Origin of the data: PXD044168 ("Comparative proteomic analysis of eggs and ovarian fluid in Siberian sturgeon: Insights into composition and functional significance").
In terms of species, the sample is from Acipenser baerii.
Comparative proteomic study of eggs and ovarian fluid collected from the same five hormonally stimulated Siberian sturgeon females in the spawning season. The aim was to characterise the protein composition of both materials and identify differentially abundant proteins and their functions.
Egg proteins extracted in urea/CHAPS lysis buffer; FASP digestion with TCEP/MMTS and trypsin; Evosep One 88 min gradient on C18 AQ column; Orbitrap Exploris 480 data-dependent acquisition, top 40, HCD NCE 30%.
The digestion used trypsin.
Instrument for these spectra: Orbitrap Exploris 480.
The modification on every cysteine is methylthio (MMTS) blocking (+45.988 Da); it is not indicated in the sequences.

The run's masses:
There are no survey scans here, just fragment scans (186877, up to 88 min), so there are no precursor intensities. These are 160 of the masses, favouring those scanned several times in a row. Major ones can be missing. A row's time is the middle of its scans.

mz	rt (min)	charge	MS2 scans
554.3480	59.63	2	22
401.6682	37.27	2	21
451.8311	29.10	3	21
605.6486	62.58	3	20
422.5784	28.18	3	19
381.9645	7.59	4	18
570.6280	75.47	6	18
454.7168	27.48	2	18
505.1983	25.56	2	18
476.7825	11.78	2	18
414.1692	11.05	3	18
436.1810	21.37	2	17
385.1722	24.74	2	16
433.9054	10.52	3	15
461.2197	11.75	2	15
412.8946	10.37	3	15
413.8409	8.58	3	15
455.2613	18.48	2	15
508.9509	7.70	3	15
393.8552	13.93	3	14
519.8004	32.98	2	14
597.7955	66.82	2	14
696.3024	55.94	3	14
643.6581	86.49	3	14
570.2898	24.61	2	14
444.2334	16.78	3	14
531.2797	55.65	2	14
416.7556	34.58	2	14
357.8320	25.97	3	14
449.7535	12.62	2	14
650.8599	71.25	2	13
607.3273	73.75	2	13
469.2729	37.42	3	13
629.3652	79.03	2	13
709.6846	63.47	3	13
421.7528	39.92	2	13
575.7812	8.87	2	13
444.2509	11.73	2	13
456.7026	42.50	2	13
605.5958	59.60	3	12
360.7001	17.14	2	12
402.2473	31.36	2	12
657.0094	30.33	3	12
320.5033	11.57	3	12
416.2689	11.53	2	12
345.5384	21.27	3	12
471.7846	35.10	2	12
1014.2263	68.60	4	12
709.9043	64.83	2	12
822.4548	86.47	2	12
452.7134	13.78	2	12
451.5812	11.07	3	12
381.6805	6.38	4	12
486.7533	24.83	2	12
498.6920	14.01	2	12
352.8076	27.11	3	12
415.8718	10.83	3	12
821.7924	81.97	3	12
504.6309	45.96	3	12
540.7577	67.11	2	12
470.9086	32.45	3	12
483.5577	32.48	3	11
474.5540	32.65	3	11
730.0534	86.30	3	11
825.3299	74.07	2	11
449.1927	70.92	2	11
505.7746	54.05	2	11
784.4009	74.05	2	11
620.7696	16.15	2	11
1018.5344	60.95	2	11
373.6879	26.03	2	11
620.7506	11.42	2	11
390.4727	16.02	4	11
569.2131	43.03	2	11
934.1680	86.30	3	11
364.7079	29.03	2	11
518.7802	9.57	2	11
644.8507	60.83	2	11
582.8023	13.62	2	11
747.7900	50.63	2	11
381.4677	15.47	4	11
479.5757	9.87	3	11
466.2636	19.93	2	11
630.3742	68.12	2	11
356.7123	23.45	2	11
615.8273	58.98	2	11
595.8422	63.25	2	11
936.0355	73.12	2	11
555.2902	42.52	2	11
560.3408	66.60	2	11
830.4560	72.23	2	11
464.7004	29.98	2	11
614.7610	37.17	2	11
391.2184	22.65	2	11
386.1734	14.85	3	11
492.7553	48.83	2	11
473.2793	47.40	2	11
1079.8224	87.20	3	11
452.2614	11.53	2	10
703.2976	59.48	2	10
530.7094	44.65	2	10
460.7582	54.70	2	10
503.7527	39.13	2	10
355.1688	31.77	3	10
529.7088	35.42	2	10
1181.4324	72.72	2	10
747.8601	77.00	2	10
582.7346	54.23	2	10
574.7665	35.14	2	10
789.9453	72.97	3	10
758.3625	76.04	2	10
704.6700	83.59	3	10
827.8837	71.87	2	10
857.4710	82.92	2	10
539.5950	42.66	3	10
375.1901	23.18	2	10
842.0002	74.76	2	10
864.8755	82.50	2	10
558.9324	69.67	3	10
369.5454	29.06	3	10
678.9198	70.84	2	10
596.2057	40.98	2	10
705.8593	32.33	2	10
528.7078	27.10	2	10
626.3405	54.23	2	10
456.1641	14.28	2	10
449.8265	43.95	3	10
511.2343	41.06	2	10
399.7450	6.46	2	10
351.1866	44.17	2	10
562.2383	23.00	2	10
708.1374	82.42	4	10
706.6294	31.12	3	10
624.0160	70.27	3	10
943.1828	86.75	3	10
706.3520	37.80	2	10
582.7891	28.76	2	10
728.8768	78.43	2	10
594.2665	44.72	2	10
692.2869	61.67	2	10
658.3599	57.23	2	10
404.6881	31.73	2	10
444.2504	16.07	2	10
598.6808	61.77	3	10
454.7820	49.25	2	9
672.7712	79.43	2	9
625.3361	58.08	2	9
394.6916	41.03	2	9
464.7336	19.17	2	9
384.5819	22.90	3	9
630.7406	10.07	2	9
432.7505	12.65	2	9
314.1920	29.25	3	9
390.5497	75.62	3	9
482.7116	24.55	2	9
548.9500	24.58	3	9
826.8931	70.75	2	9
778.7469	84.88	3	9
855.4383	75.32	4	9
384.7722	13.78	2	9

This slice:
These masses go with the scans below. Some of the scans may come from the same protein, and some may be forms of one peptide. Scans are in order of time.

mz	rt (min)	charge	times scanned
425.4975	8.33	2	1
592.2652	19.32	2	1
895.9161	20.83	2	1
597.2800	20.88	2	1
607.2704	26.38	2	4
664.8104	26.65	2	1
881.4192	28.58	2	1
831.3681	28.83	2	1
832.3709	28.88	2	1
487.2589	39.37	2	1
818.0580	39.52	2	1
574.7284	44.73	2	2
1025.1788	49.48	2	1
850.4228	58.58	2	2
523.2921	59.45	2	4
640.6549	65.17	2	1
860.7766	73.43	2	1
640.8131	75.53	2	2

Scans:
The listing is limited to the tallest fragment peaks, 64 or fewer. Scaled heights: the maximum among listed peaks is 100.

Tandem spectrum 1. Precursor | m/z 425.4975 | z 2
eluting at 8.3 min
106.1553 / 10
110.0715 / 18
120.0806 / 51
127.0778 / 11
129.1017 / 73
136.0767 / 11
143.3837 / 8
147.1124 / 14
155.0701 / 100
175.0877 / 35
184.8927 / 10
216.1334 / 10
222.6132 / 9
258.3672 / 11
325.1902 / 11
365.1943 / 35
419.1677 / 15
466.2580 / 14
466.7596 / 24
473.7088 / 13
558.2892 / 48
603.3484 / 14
Fragment assignments: nothing assigned
Sequence: no confident match

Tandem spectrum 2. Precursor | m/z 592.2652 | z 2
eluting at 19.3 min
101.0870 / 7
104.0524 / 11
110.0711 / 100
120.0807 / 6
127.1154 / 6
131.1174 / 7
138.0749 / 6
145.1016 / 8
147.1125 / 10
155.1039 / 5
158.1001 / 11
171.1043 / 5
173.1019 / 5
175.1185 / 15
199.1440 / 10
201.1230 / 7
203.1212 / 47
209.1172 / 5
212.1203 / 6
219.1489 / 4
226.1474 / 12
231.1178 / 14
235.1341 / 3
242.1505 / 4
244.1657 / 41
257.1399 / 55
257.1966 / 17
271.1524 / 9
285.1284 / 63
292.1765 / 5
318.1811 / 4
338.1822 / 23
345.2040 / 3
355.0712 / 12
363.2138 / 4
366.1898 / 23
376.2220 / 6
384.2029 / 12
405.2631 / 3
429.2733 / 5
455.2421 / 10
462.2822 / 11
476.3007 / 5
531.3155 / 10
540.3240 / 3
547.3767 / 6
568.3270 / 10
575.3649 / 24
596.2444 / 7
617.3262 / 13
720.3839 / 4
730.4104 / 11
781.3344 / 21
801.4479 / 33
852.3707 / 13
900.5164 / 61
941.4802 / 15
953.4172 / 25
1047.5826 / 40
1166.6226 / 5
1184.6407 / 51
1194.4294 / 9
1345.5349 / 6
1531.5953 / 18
Fragment assignments: y1 +K at 147.11, y3 +TQ at 376.22, y5 +AC at 596.24, y7 +GQ at 781.33, y8 +A at 852.37, y9 +T at 953.42, b2 +MV at 231.12, a2 at 203.12, imm M at 104.05
Sequence: MVTAGQACTQK (moderate, 75%)
Protein: Fructose-bisphosphate aldolase (EOD39_18694, A0A444V081, Acipenser ruthenus), if the peptide is right

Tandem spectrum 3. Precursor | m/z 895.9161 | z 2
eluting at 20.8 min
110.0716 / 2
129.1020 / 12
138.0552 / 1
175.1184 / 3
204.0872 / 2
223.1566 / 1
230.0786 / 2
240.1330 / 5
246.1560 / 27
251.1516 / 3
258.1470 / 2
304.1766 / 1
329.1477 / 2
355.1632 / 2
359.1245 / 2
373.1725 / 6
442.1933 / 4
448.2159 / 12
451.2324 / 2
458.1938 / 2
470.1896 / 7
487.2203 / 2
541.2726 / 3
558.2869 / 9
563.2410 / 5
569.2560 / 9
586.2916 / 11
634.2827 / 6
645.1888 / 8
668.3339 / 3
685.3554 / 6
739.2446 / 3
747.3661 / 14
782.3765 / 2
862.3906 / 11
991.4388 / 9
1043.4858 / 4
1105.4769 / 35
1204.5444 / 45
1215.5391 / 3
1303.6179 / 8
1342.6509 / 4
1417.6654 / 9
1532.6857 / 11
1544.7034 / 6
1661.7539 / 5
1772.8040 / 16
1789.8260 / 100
Fragment assignments: y1 +R at 175.12, y2 +A at 246.16, y4 +SD at 448.22, y5 +D at 563.24, y6 +A at 634.28, y7 +L at 747.37, y8 +D at 862.39, y9 +E at 991.44, y10 +N at 1105.48, y11 +V at 1204.54, y12 +V at 1303.62, y13 +N at 1417.67, y14 +D at 1532.69, y15 +E at 1661.75, b2 +KE at 258.15, b3 +D at 373.17, b4 +N at 487.22, b5 +V at 586.29, b6 +V at 685.36, b2-18 at 240.13, b3-18 at 355.16, b4-17 at 470.19, b5-17 at 569.26, b6-17 at 668.33, b7-17 at 782.38, a5 at 558.29, parent at 1789.83, internal DN at 230.08, internal DNV at 329.15
Sequence: KEDNVVNEDLADSDAR selected as M+1 (very strong, 99%)
Protein: Annexin (EOD39_7575, A0A444U6F4, Acipenser ruthenus)

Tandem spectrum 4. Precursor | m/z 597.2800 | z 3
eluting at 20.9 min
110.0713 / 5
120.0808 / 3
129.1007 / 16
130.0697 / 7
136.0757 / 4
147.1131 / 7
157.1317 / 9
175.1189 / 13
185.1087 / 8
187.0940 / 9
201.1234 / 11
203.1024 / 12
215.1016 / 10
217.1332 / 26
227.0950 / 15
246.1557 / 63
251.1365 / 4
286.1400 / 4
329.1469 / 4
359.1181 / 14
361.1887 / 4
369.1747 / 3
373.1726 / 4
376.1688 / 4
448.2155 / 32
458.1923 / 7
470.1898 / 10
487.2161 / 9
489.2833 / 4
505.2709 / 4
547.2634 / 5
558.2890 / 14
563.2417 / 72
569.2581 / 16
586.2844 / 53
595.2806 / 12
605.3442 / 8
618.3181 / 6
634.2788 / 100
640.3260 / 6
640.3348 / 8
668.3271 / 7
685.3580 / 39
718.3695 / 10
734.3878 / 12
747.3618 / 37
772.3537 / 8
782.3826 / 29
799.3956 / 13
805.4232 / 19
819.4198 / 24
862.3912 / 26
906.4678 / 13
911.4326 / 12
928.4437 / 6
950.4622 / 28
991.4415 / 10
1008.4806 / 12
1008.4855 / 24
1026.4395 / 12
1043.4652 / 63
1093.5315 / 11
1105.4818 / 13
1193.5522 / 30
Fragment assignments: y1 +R at 175.12, y2 +A at 246.16, y3 +D at 361.19, y4 +S at 448.22, y5 +D at 563.24, y6 +A at 634.28, y7 +L at 747.36, y8 +D at 862.39, y9 +E at 991.44, y10 +N at 1105.48, b3 +KED at 373.17, b4 +N at 487.22, b5 +V at 586.28, b6 +V at 685.36, b7 +N at 799.40, b8 +E at 928.44, b9 +D at 1043.47, b4-17 at 470.19, b5-17 at 569.26, b6-17 at 668.33, b9-17 at 1026.44, a5 at 558.29, internal DNV at 329.15, internal EDN at 359.12, internal EDNV at 458.19
Sequence: KEDNVVNEDLADSDAR (very strong, 99%)
Protein: Annexin (EOD39_7575, A0A444U6F4, Acipenser ruthenus)

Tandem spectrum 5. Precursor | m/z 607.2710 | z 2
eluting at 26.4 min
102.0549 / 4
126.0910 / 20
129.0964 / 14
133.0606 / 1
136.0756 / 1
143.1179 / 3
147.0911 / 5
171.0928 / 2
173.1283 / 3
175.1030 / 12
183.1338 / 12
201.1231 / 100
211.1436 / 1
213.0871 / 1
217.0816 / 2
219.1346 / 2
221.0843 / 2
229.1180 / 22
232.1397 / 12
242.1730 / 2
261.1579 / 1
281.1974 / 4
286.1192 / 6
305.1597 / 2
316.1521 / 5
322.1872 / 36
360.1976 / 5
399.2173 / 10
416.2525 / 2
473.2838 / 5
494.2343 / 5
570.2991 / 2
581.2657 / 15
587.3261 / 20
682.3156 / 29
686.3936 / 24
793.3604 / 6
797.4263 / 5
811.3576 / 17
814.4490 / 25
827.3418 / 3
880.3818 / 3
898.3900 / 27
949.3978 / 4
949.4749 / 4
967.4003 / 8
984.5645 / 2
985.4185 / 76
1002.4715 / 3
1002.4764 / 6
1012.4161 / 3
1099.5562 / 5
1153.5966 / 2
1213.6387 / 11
Fragment assignments: y2 +FR at 322.19, y4 +GD at 494.23, y5 +S at 581.27, y6 +T at 682.32, y7 +E at 811.36, y8 +S at 898.39, y9 +S at 985.42, b2 +DI at 229.12, b3 +S at 316.15, y2-17 at 305.16, y8-18 at 880.38, a2 at 201.12, internal SE at 217.08, imm E at 102.05
Sequence: DISSETSGDFR (very strong, 99%)
Protein: Annexin (EOD39_7575, A0A444U6F4, Acipenser ruthenus)

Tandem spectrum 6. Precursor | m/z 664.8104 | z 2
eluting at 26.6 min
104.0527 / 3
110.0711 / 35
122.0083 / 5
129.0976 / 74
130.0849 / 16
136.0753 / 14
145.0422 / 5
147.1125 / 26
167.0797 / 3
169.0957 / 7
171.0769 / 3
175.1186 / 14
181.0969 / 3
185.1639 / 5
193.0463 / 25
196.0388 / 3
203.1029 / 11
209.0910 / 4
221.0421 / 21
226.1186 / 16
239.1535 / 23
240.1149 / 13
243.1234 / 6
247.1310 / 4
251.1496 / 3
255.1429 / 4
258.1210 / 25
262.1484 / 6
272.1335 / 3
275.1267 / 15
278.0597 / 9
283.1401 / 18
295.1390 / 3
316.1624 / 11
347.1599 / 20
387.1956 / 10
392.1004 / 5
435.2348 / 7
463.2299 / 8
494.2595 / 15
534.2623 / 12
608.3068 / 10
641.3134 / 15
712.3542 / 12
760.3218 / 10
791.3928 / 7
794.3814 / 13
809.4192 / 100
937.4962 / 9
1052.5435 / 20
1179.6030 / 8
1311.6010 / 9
Fragment assignments: y1 +K at 147.11, y4 +FAE at 494.26, y5 +F at 641.31, y6 +A at 712.35, y7 +P at 809.42, y8 +K at 937.50, y11 +AGN at 1179.60, b2 +CA at 221.04, b3 +G at 278.06, b4 +N at 392.10, y1-17 at 130.08, y7-18 at 791.39, a1 at 122.01, a2 at 193.05, internal PAF at 316.16, internal PAFF at 463.23, internal PAFFA at 534.26
Sequence: CAGNKPAFFAEK (very strong, 99%)
Protein: Annexin (EOD39_7575, A0A444U6F4, Acipenser ruthenus)

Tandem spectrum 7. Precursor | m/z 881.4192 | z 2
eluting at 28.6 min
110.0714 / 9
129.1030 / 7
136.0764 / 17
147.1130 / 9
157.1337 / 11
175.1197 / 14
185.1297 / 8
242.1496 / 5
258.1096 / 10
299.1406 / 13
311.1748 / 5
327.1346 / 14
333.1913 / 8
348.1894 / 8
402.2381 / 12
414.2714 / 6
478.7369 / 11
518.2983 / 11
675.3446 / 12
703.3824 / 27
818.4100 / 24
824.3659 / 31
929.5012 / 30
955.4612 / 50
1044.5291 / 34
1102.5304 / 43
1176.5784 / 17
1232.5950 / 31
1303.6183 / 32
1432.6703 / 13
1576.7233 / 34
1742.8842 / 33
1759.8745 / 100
Fragment assignments: y1 +R at 175.12, y3 +SA at 333.19, y6 +QLE at 703.38, y7 +D at 818.41, y8 +H at 955.46, y9 +F at 1102.53, b2 +IA at 185.13, b3 +G at 242.15, b4-18 at 311.17, a2 at 157.13, imm H at 110.07
Sequence: IAGSEAEFHDQLESAR selected as M+2 (very strong, 99%)
Protein: Methylcrotonoyl-CoA carboxylase subunit alpha, mitochondrial (EOD39_0615, A0A444TZ89, Acipenser ruthenus)

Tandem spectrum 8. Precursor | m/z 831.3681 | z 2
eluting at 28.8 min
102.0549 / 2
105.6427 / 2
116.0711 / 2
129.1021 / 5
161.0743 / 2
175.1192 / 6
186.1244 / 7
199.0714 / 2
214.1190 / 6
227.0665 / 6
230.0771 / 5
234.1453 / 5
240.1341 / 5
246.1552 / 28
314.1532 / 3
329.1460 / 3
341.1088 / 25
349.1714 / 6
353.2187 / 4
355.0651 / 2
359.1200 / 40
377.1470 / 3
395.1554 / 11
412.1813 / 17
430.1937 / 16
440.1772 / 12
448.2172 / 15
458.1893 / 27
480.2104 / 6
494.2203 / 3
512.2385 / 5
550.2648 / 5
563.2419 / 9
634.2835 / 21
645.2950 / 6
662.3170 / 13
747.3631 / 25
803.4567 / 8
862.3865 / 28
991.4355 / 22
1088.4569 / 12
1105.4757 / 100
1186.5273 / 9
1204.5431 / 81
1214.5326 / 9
Against scan 4, the neutral mass is about 128.10 Da lighter. Recurring here: scan 4's y2, y4, y5, y6, y7, y8, y9 and y10. Moved by the same mass: scan 4's b4 to 359.12 (b3 here), b5 to 458.19 (b4 here).
Fragment assignments: y1 +R at 175.12, y2 +A at 246.16, y4 +SD at 448.22, y5 +D at 563.24, y6 +A at 634.28, y7 +L at 747.36, y8 +D at 862.39, y9 +E at 991.44, y10 +N at 1105.48, y11 +V at 1204.54, b3 +EDN at 359.12, b4 +V at 458.19, b11 at 1214.53, y10-17 at 1088.46, y11-18 at 1186.53, b2-18 at 227.07, b3-18 at 341.11, b4-18 at 440.18, a1 at 102.05, a4 at 430.19, internal NV-28 at 186.12, internal NV at 214.12, internal DN at 230.08, internal DNV at 329.15
Sequence: EDNVVNEDLADSDAR (very strong, 99%)
Protein: Annexin (EOD39_7575, A0A444U6F4, Acipenser ruthenus)

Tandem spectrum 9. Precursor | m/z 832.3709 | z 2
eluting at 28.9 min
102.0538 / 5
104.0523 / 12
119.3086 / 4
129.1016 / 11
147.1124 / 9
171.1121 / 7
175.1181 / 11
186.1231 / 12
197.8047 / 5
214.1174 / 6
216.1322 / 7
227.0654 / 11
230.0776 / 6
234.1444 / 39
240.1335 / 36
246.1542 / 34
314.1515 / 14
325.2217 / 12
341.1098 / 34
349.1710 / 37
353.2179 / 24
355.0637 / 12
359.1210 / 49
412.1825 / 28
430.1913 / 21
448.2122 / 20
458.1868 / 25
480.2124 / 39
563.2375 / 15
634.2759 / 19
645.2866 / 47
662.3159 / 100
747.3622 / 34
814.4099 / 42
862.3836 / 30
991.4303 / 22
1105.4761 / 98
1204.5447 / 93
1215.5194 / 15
Fragment assignments: y1 +R at 175.12, y2 +A at 246.15, y4 +SD at 448.21, y5 +D at 563.24, y6 +A at 634.28, y7 +L at 747.36, y8 +D at 862.38, y9 +E at 991.43, y10 +N at 1105.48, y11 +V at 1204.54, b3 +EDN at 359.12, b4 +V at 458.19, b2-18 at 227.07, b3-18 at 341.11, a1 at 102.05, a4 at 430.19, internal NV-28 at 186.12, internal NV at 214.12, internal DN at 230.08
Sequence: EDNVVNEDLADSDAR selected as M+2 (very strong, 99%)
Protein: Annexin (EOD39_7575, A0A444U6F4, Acipenser ruthenus)

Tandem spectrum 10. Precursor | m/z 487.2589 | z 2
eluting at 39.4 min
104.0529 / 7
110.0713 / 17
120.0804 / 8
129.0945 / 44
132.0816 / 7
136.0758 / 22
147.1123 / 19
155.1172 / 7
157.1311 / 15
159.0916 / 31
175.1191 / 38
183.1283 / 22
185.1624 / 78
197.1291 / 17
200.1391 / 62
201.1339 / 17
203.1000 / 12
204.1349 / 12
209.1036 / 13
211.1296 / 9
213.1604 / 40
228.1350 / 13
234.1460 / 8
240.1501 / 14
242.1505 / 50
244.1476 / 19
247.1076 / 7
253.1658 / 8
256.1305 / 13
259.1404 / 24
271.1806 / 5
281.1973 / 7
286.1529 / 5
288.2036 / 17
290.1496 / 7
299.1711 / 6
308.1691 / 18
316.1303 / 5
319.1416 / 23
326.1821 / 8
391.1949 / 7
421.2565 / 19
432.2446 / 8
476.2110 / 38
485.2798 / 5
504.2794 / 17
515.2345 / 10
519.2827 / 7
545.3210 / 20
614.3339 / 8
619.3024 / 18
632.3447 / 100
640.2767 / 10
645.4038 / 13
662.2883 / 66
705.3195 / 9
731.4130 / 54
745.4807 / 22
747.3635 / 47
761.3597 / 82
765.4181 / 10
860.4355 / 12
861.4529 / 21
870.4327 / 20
Fragment assignments: y1 +R at 175.12, y2 +D at 290.15, y4 +GE at 476.21, y5 +W at 662.29, y6 +V at 761.36, y7 +V at 860.44, b2 +LV at 213.16, a2 at 185.16, imm W at 159.09
Sequence: LVVWGEDR (very strong, 99%)
Protein: Methylcrotonoyl-CoA carboxylase subunit alpha, mitochondrial (EOD39_0615, A0A444TZ89, Acipenser ruthenus)

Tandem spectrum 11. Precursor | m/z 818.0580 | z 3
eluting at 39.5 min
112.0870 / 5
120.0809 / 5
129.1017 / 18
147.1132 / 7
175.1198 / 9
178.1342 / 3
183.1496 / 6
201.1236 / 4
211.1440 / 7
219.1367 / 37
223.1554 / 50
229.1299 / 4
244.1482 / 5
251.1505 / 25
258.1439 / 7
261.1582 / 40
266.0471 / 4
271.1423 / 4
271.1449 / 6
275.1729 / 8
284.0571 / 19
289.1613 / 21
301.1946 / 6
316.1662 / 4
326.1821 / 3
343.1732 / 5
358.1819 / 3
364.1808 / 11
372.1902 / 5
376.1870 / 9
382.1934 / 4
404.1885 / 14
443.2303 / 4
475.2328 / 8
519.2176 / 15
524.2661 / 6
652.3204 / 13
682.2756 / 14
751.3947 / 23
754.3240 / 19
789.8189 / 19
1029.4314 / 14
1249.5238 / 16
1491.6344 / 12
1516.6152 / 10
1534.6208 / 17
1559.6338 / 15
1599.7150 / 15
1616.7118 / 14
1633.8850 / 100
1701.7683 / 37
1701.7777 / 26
Fragment assignments: y1 +K at 147.11, y2 +Q at 275.17, y9 at 1029.43, y11 +GY at 1249.52, y13 +IE at 1491.63, y15 +PI at 1701.77, b2 +HI at 251.15, b3 +M at 382.19, b5 +AA at 524.27, b7 +AG at 652.32, b8 +V at 751.39, y1-18 at 129.10, y2-17 at 258.14, y3-18 at 372.19, b3-18 at 364.18, a2 at 223.16, internal AAAG at 271.14
Sequence: HIMAAAGVPIIEGYHGDDQSDQK (strong, 90%)
Protein: Methylcrotonoyl-CoA carboxylase subunit alpha, mitochondrial (EOD39_0615, A0A444TZ89, Acipenser ruthenus)

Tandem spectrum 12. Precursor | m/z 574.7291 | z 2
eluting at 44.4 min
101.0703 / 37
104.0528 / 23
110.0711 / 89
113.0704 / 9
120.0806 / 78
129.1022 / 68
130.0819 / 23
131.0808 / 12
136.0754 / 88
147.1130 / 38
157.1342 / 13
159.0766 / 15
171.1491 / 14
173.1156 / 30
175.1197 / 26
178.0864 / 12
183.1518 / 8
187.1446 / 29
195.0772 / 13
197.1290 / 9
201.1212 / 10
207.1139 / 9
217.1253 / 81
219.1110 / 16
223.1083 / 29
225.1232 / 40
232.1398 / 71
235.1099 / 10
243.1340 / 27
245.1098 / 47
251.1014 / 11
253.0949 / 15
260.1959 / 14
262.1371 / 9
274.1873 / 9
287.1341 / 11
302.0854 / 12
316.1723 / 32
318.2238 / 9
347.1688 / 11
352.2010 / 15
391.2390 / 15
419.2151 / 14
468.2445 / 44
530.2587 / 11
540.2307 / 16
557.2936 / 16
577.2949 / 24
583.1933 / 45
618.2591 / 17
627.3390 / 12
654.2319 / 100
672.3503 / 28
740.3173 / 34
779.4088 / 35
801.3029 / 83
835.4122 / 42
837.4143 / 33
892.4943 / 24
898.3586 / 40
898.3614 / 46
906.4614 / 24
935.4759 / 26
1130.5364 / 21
Fragment assignments: y1 +R at 175.12, y2 +G at 232.14, y3 +N(deam) at 347.17, y5 +SC at 583.19, y6 +A at 654.23, y7 +F at 801.30, y8 +P at 898.36, b2 +YS at 251.10, a2 at 223.11, imm F at 120.08, imm Y at 136.08
Sequence: YSPFASCN(deam)GR (very strong, 99%)
Protein: Methylcrotonoyl-CoA carboxylase subunit alpha, mitochondrial (EOD39_0615, A0A444TZ89, Acipenser ruthenus)

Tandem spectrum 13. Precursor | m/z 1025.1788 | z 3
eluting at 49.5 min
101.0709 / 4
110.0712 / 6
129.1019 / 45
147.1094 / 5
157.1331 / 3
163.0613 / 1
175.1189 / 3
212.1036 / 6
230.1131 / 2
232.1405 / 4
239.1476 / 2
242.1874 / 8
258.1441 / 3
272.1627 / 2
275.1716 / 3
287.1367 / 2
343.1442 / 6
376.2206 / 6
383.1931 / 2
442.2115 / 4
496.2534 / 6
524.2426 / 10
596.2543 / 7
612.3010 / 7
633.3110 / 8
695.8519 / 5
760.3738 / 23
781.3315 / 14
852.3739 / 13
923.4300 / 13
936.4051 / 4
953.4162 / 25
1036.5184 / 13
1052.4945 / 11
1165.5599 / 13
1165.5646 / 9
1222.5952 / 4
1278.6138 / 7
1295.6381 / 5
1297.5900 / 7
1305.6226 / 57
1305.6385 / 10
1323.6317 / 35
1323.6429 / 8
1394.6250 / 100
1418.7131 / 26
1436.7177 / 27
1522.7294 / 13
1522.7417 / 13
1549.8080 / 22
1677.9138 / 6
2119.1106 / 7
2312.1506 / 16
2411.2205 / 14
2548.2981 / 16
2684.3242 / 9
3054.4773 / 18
Fragment assignments: y2 +QK at 275.17, y3 +T at 376.22, y5 +AC at 596.25, y7 +GQ at 781.33, y8 +A at 852.37, y9 +T at 953.42, y10 +V at 1052.49, y12 +NM at 1297.59, y13 +P at 1394.63, y14 +K at 1522.73, y21 at 2312.15, y22 +V at 2411.22, y23 +H at 2548.30, b3 +ALS at 272.16, b5 +DH at 524.24, b7 +HV at 760.37, b8 +Y at 923.43, b9 +L at 1036.52, b10 +E at 1165.56, b11 +G at 1222.60, b12 +T at 1323.63, b13 +L at 1436.72, b14 +L at 1549.81, b15 +K at 1677.91, b19 at 2119.11, y1-18 at 129.10, y2-17 at 258.14, y9-17 at 936.41, b12-18 at 1305.62, b13-18 at 1418.71, a2 at 157.13, a5 at 496.25, a12 at 1295.64, internal PN at 212.10, internal TQ at 230.11, internal LK at 242.19, internal PNM at 343.14, internal PNMV at 442.21, imm Q at 101.07, imm H at 110.07
Sequence: ALSDHHVYLEGTLLKPNMVTAGQACTQK selected as M+2 (very strong, 99%)
Protein: Fructose-bisphosphate aldolase (EOD39_18694, A0A444V081, Acipenser ruthenus)

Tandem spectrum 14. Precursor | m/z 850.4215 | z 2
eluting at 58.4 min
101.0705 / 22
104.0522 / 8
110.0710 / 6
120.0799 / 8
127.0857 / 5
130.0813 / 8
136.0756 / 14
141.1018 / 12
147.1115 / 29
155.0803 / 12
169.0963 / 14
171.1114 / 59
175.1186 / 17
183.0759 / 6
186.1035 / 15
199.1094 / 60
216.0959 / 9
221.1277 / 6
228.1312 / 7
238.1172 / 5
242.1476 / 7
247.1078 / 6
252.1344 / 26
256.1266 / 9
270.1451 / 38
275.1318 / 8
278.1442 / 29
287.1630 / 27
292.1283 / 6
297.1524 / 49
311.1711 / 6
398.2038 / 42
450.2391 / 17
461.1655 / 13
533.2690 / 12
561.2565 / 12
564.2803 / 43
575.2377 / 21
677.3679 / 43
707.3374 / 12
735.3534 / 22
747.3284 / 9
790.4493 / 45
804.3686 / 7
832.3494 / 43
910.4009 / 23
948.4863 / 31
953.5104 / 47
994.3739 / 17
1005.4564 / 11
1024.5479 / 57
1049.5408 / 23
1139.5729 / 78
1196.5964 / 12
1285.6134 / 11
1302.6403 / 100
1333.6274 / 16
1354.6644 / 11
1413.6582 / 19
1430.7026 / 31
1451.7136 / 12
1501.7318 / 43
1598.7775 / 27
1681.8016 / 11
Fragment assignments: y1 +K at 147.11, y4 +TAM at 450.24, y5 +N at 564.28, y6 +L at 677.37, y7 +L at 790.45, y8 +Y at 953.51, y9 +A at 1024.55, y10 +D at 1139.57, y11 +Y at 1302.64, y12 +Q at 1430.70, y13 +A at 1501.73, y14 +P at 1598.78, b2 +TP at 199.11, b3 +A at 270.15, b4 +Q at 398.20, b5 +Y at 561.26, b7 +DA at 747.33, b8 +Y at 910.40, y11-17 at 1285.61, y12-17 at 1413.66, y12-17^2 at 707.34, b3-18 at 252.13, b9-18 at 1005.46, b12-18 at 1333.63, a2 at 171.11, a3 at 242.15, a5 at 533.27, internal PA-28 at 141.10, internal PA at 169.10, internal NT at 216.10, internal QY at 292.13, imm Q at 101.07, imm M at 104.05, imm Y at 136.08
Sequence: TPAQYDAYLLNTAMK (very strong, 99%)
Protein: Annexin (EOD39_7575, A0A444U6F4, Acipenser ruthenus)

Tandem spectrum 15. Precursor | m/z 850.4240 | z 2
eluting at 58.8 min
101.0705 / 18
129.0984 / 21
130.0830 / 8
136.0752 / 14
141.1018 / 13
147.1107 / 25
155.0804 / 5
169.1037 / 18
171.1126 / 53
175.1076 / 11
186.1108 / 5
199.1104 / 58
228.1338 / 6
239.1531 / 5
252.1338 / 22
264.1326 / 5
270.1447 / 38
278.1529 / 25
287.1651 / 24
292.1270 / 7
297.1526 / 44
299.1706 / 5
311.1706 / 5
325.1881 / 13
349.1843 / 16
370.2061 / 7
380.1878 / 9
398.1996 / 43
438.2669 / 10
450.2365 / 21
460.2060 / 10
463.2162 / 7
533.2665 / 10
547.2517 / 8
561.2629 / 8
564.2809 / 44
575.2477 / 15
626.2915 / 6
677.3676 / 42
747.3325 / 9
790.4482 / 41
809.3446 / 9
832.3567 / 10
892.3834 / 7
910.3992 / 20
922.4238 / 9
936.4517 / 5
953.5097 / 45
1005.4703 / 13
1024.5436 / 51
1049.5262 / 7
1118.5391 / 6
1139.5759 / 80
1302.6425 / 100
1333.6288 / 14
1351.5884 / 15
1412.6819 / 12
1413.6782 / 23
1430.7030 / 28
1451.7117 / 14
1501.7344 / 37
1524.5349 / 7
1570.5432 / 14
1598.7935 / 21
Same precursor as scan 14 and at about the same time. Shared peaks include that scan's y7, y8, y9, y10, y11, y12, y13 and y14.
Fragment assignments: y1 +K at 147.11, y2 +M at 278.15, y3 +A at 349.18, y4 +T at 450.24, y5 +N at 564.28, y6 +L at 677.37, y7 +L at 790.45, y8 +Y at 953.51, y9 +A at 1024.54, y10 +D at 1139.58, y11 +Y at 1302.64, y12 +Q at 1430.70, y13 +A at 1501.73, y14 +P at 1598.79, b2 +TP at 199.11, b3 +A at 270.14, b4 +Q at 398.20, b5 +Y at 561.26, b7 +DA at 747.33, b8 +Y at 910.40, y5-17 at 547.25, y12-18 at 1412.68, y12-17 at 1413.68, b3-18 at 252.13, b4-18 at 380.19, b8-18 at 892.38, b9-18 at 1005.47, b10-18 at 1118.54, b12-18 at 1333.63, a2 at 171.11, a4 at 370.21, internal LN at 228.13, internal QY-28 at 264.13, internal QY at 292.13, internal DAYL at 463.22, internal PAQYD at 575.25, imm Q at 101.07, imm Y at 136.08
Sequence: TPAQYDAYLLNTAMK (very strong, 99%)
Protein: Annexin (EOD39_7575, A0A444U6F4, Acipenser ruthenus)

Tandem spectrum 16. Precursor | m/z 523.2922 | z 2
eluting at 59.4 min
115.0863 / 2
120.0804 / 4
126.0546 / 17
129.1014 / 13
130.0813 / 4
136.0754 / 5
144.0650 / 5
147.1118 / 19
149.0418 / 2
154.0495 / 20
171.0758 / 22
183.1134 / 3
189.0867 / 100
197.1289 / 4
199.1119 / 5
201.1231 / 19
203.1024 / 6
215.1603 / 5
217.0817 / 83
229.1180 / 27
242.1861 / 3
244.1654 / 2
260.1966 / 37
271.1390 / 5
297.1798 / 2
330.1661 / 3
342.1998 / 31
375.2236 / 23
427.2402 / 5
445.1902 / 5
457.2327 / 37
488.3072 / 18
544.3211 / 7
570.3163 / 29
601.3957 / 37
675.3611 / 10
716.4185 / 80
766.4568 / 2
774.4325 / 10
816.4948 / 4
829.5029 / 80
Fragment assignments: y1 +K at 147.11, y2 +I at 260.20, y3 +D at 375.22, y4 +L at 488.31, y5 +L at 601.40, y6 +D at 716.42, y7 +I at 829.50, b2 +SE at 217.08, b3 +I at 330.17, b4 +D at 445.19, y1-18 at 129.10, y2-18 at 242.19, a2 at 189.09, internal ID-28 at 201.12, internal ID at 229.12, internal IDL at 342.20
Sequence: SEIDLLDIK (very strong, 99%)
Protein: Annexin (EOD39_7575, A0A444U6F4, Acipenser ruthenus)

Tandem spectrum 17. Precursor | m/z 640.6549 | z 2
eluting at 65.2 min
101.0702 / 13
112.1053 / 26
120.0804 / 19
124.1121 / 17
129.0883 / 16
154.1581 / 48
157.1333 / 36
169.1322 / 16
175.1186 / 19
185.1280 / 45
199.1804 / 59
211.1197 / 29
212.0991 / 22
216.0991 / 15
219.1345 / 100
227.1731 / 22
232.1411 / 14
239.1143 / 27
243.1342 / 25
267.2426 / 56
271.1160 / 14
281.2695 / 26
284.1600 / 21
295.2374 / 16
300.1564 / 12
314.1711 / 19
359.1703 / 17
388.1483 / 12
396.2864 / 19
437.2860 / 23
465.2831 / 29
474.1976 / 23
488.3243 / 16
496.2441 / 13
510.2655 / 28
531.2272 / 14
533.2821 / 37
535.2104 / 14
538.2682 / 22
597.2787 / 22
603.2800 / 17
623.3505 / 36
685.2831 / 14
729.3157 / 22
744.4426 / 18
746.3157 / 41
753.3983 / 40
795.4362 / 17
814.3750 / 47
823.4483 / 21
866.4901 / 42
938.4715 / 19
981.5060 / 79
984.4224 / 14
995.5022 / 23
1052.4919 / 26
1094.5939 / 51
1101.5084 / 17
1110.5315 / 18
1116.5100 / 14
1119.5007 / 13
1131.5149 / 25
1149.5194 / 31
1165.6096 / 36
Fragment assignments: nothing assigned
Sequence: no peptide assigned

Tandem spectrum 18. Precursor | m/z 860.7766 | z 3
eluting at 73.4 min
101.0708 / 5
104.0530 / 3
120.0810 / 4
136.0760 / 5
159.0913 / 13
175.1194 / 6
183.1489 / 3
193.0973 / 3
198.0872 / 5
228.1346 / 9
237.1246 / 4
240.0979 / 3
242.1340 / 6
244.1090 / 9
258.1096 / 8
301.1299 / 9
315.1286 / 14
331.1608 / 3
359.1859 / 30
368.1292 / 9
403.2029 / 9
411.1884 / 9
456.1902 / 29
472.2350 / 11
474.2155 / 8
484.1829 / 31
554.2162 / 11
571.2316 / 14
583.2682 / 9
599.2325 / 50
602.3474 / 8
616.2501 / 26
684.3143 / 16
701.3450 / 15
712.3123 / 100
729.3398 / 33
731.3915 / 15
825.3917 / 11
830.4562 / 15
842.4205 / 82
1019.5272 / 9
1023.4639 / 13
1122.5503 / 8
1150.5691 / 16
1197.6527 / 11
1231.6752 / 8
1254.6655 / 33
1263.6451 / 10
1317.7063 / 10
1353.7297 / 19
Fragment assignments: y1 +R at 175.12, y4 +WQL at 602.35, y5 +E at 731.39, y6 +V at 830.46, b9 at 1019.53, b10 +M at 1150.57, b11 +I at 1263.65, imm Q at 101.07, imm M at 104.05, imm W at 159.09
Sequence: LQVEHPVSEMITGTDLVEWQLR (strong, 90%)
Protein: Methylcrotonoyl-CoA carboxylase subunit alpha, mitochondrial (EOD39_0615, A0A444TZ89, Acipenser ruthenus)

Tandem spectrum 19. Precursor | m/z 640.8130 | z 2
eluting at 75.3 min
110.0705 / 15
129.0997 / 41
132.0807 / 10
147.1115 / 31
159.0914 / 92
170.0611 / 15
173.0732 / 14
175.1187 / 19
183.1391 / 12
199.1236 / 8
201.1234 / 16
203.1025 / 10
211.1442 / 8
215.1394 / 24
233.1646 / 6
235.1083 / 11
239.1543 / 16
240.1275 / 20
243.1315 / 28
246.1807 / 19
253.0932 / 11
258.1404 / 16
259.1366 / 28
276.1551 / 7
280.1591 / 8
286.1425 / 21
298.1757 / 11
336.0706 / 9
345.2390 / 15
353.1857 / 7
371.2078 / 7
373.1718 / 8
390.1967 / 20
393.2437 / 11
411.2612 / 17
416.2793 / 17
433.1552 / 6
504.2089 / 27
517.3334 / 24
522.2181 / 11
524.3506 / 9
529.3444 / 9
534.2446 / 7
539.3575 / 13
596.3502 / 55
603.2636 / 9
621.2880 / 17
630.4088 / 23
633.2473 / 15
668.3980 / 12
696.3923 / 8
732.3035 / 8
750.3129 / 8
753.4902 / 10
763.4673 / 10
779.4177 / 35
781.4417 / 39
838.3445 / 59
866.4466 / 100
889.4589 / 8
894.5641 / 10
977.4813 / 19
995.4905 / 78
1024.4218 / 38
Fragment assignments: y1 +K at 147.11, y2 +V at 246.18, y4 +AV at 416.28, y5 +T at 517.33, y6 +L at 630.41, y7 +C at 779.42, y8 +S at 866.45, y9 +E at 995.49, b3 +GDI at 286.14, y9-18 at 977.48, a3 at 258.14
Sequence: GDIESCLTAVVK (very strong, 99%)
Protein: Annexin (EOD39_7575, A0A444U6F4, Acipenser ruthenus)

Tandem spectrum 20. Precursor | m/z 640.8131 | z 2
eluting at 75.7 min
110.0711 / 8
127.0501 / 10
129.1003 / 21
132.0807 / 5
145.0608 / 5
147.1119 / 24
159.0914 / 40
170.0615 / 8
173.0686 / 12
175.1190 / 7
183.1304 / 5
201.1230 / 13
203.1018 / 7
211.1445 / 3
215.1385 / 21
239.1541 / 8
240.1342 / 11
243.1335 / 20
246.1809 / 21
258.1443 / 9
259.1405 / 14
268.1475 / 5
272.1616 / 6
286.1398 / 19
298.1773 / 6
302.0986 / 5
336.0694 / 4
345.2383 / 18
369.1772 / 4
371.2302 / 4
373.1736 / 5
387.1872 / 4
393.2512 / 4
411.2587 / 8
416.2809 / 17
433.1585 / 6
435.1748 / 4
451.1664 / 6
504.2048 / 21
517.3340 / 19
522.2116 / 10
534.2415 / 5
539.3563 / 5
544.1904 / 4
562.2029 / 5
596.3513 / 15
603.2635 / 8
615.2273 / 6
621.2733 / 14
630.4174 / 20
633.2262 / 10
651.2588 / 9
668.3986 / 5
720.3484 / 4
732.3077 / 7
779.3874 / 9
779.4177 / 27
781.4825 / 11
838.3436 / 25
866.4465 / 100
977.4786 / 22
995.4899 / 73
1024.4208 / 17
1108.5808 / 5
Same precursor as scan 19 and at about the same time. Shared peaks include scan 19's b3, y1, y2, y5, y6, y7, y8 and y9.
Fragment assignments: y1 +K at 147.11, y2 +V at 246.18, y5 +TAV at 517.33, y6 +L at 630.42, y7 +C at 779.42, y8 +S at 866.45, y9 +E at 995.49, y10 +I at 1108.58, b3 +GDI at 286.14, y9-18 at 977.48, a2 at 145.06, a3 at 258.14, internal LT at 215.14, internal IE at 243.13, internal TAV at 272.16, internal TAVV at 371.23, internal CLTA at 435.17, internal SCLT at 451.17
Sequence: GDIESCLTAVVK (very strong, 99%)
Protein: Annexin (EOD39_7575, A0A444U6F4, Acipenser ruthenus)

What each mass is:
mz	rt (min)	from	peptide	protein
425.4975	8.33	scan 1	unlabelled	-
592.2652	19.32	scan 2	MVTAGQACTQK (uncertain)	Fructose-bisphosphate aldolase (A0A444V081), if the peptide is right
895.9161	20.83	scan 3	KEDNVVNEDLADSDAR selected as M+1	Annexin (A0A444U6F4)
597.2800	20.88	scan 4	KEDNVVNEDLADSDAR	Annexin (A0A444U6F4)
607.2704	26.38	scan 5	DISSETSGDFR	Annexin (A0A444U6F4)
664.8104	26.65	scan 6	CAGNKPAFFAEK	Annexin (A0A444U6F4)
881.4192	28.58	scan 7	IAGSEAEFHDQLESAR selected as M+2	Methylcrotonoyl-CoA carboxylase subunit alpha, mitochondrial (A0A444TZ89)
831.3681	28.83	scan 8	EDNVVNEDLADSDAR	Annexin (A0A444U6F4)
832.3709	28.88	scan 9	EDNVVNEDLADSDAR selected as M+2	Annexin (A0A444U6F4)
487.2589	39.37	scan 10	LVVWGEDR	Methylcrotonoyl-CoA carboxylase subunit alpha, mitochondrial (A0A444TZ89)
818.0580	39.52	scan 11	HIMAAAGVPIIEGYHGDDQSDQK	Methylcrotonoyl-CoA carboxylase subunit alpha, mitochondrial (A0A444TZ89)
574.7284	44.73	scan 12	YSPFASCN(deam)GR	Methylcrotonoyl-CoA carboxylase subunit alpha, mitochondrial (A0A444TZ89)
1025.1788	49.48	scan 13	ALSDHHVYLEGTLLKPNMVTAGQACTQK selected as M+2	Fructose-bisphosphate aldolase (A0A444V081)
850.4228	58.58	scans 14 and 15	TPAQYDAYLLNTAMK	Annexin (A0A444U6F4)
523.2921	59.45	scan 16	SEIDLLDIK	Annexin (A0A444U6F4)
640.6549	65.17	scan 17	unlabelled	-
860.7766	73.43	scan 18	LQVEHPVSEMITGTDLVEWQLR	Methylcrotonoyl-CoA carboxylase subunit alpha, mitochondrial (A0A444TZ89)
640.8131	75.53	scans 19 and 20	GDIESCLTAVVK	Annexin (A0A444U6F4)

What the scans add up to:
- Scans 3, 4, 5, 6, 8, 9, 14, 15, 16, 19 and 20: 7 peptides of Annexin (EOD39_7575, A0A444U6F4, Acipenser ruthenus). These scans cover residues 106-120, 158-168, 180-195, 249-272 and 295-303 of its 450 residues.
- Scans 7, 10, 11, 12 and 18: 5 peptides of Methylcrotonoyl-CoA carboxylase subunit alpha, mitochondrial (EOD39_0615, A0A444TZ89, Acipenser ruthenus). These scans cover residues 354-376, 403-418, 526-547, 623-630 and 720-729 of its 908 residues.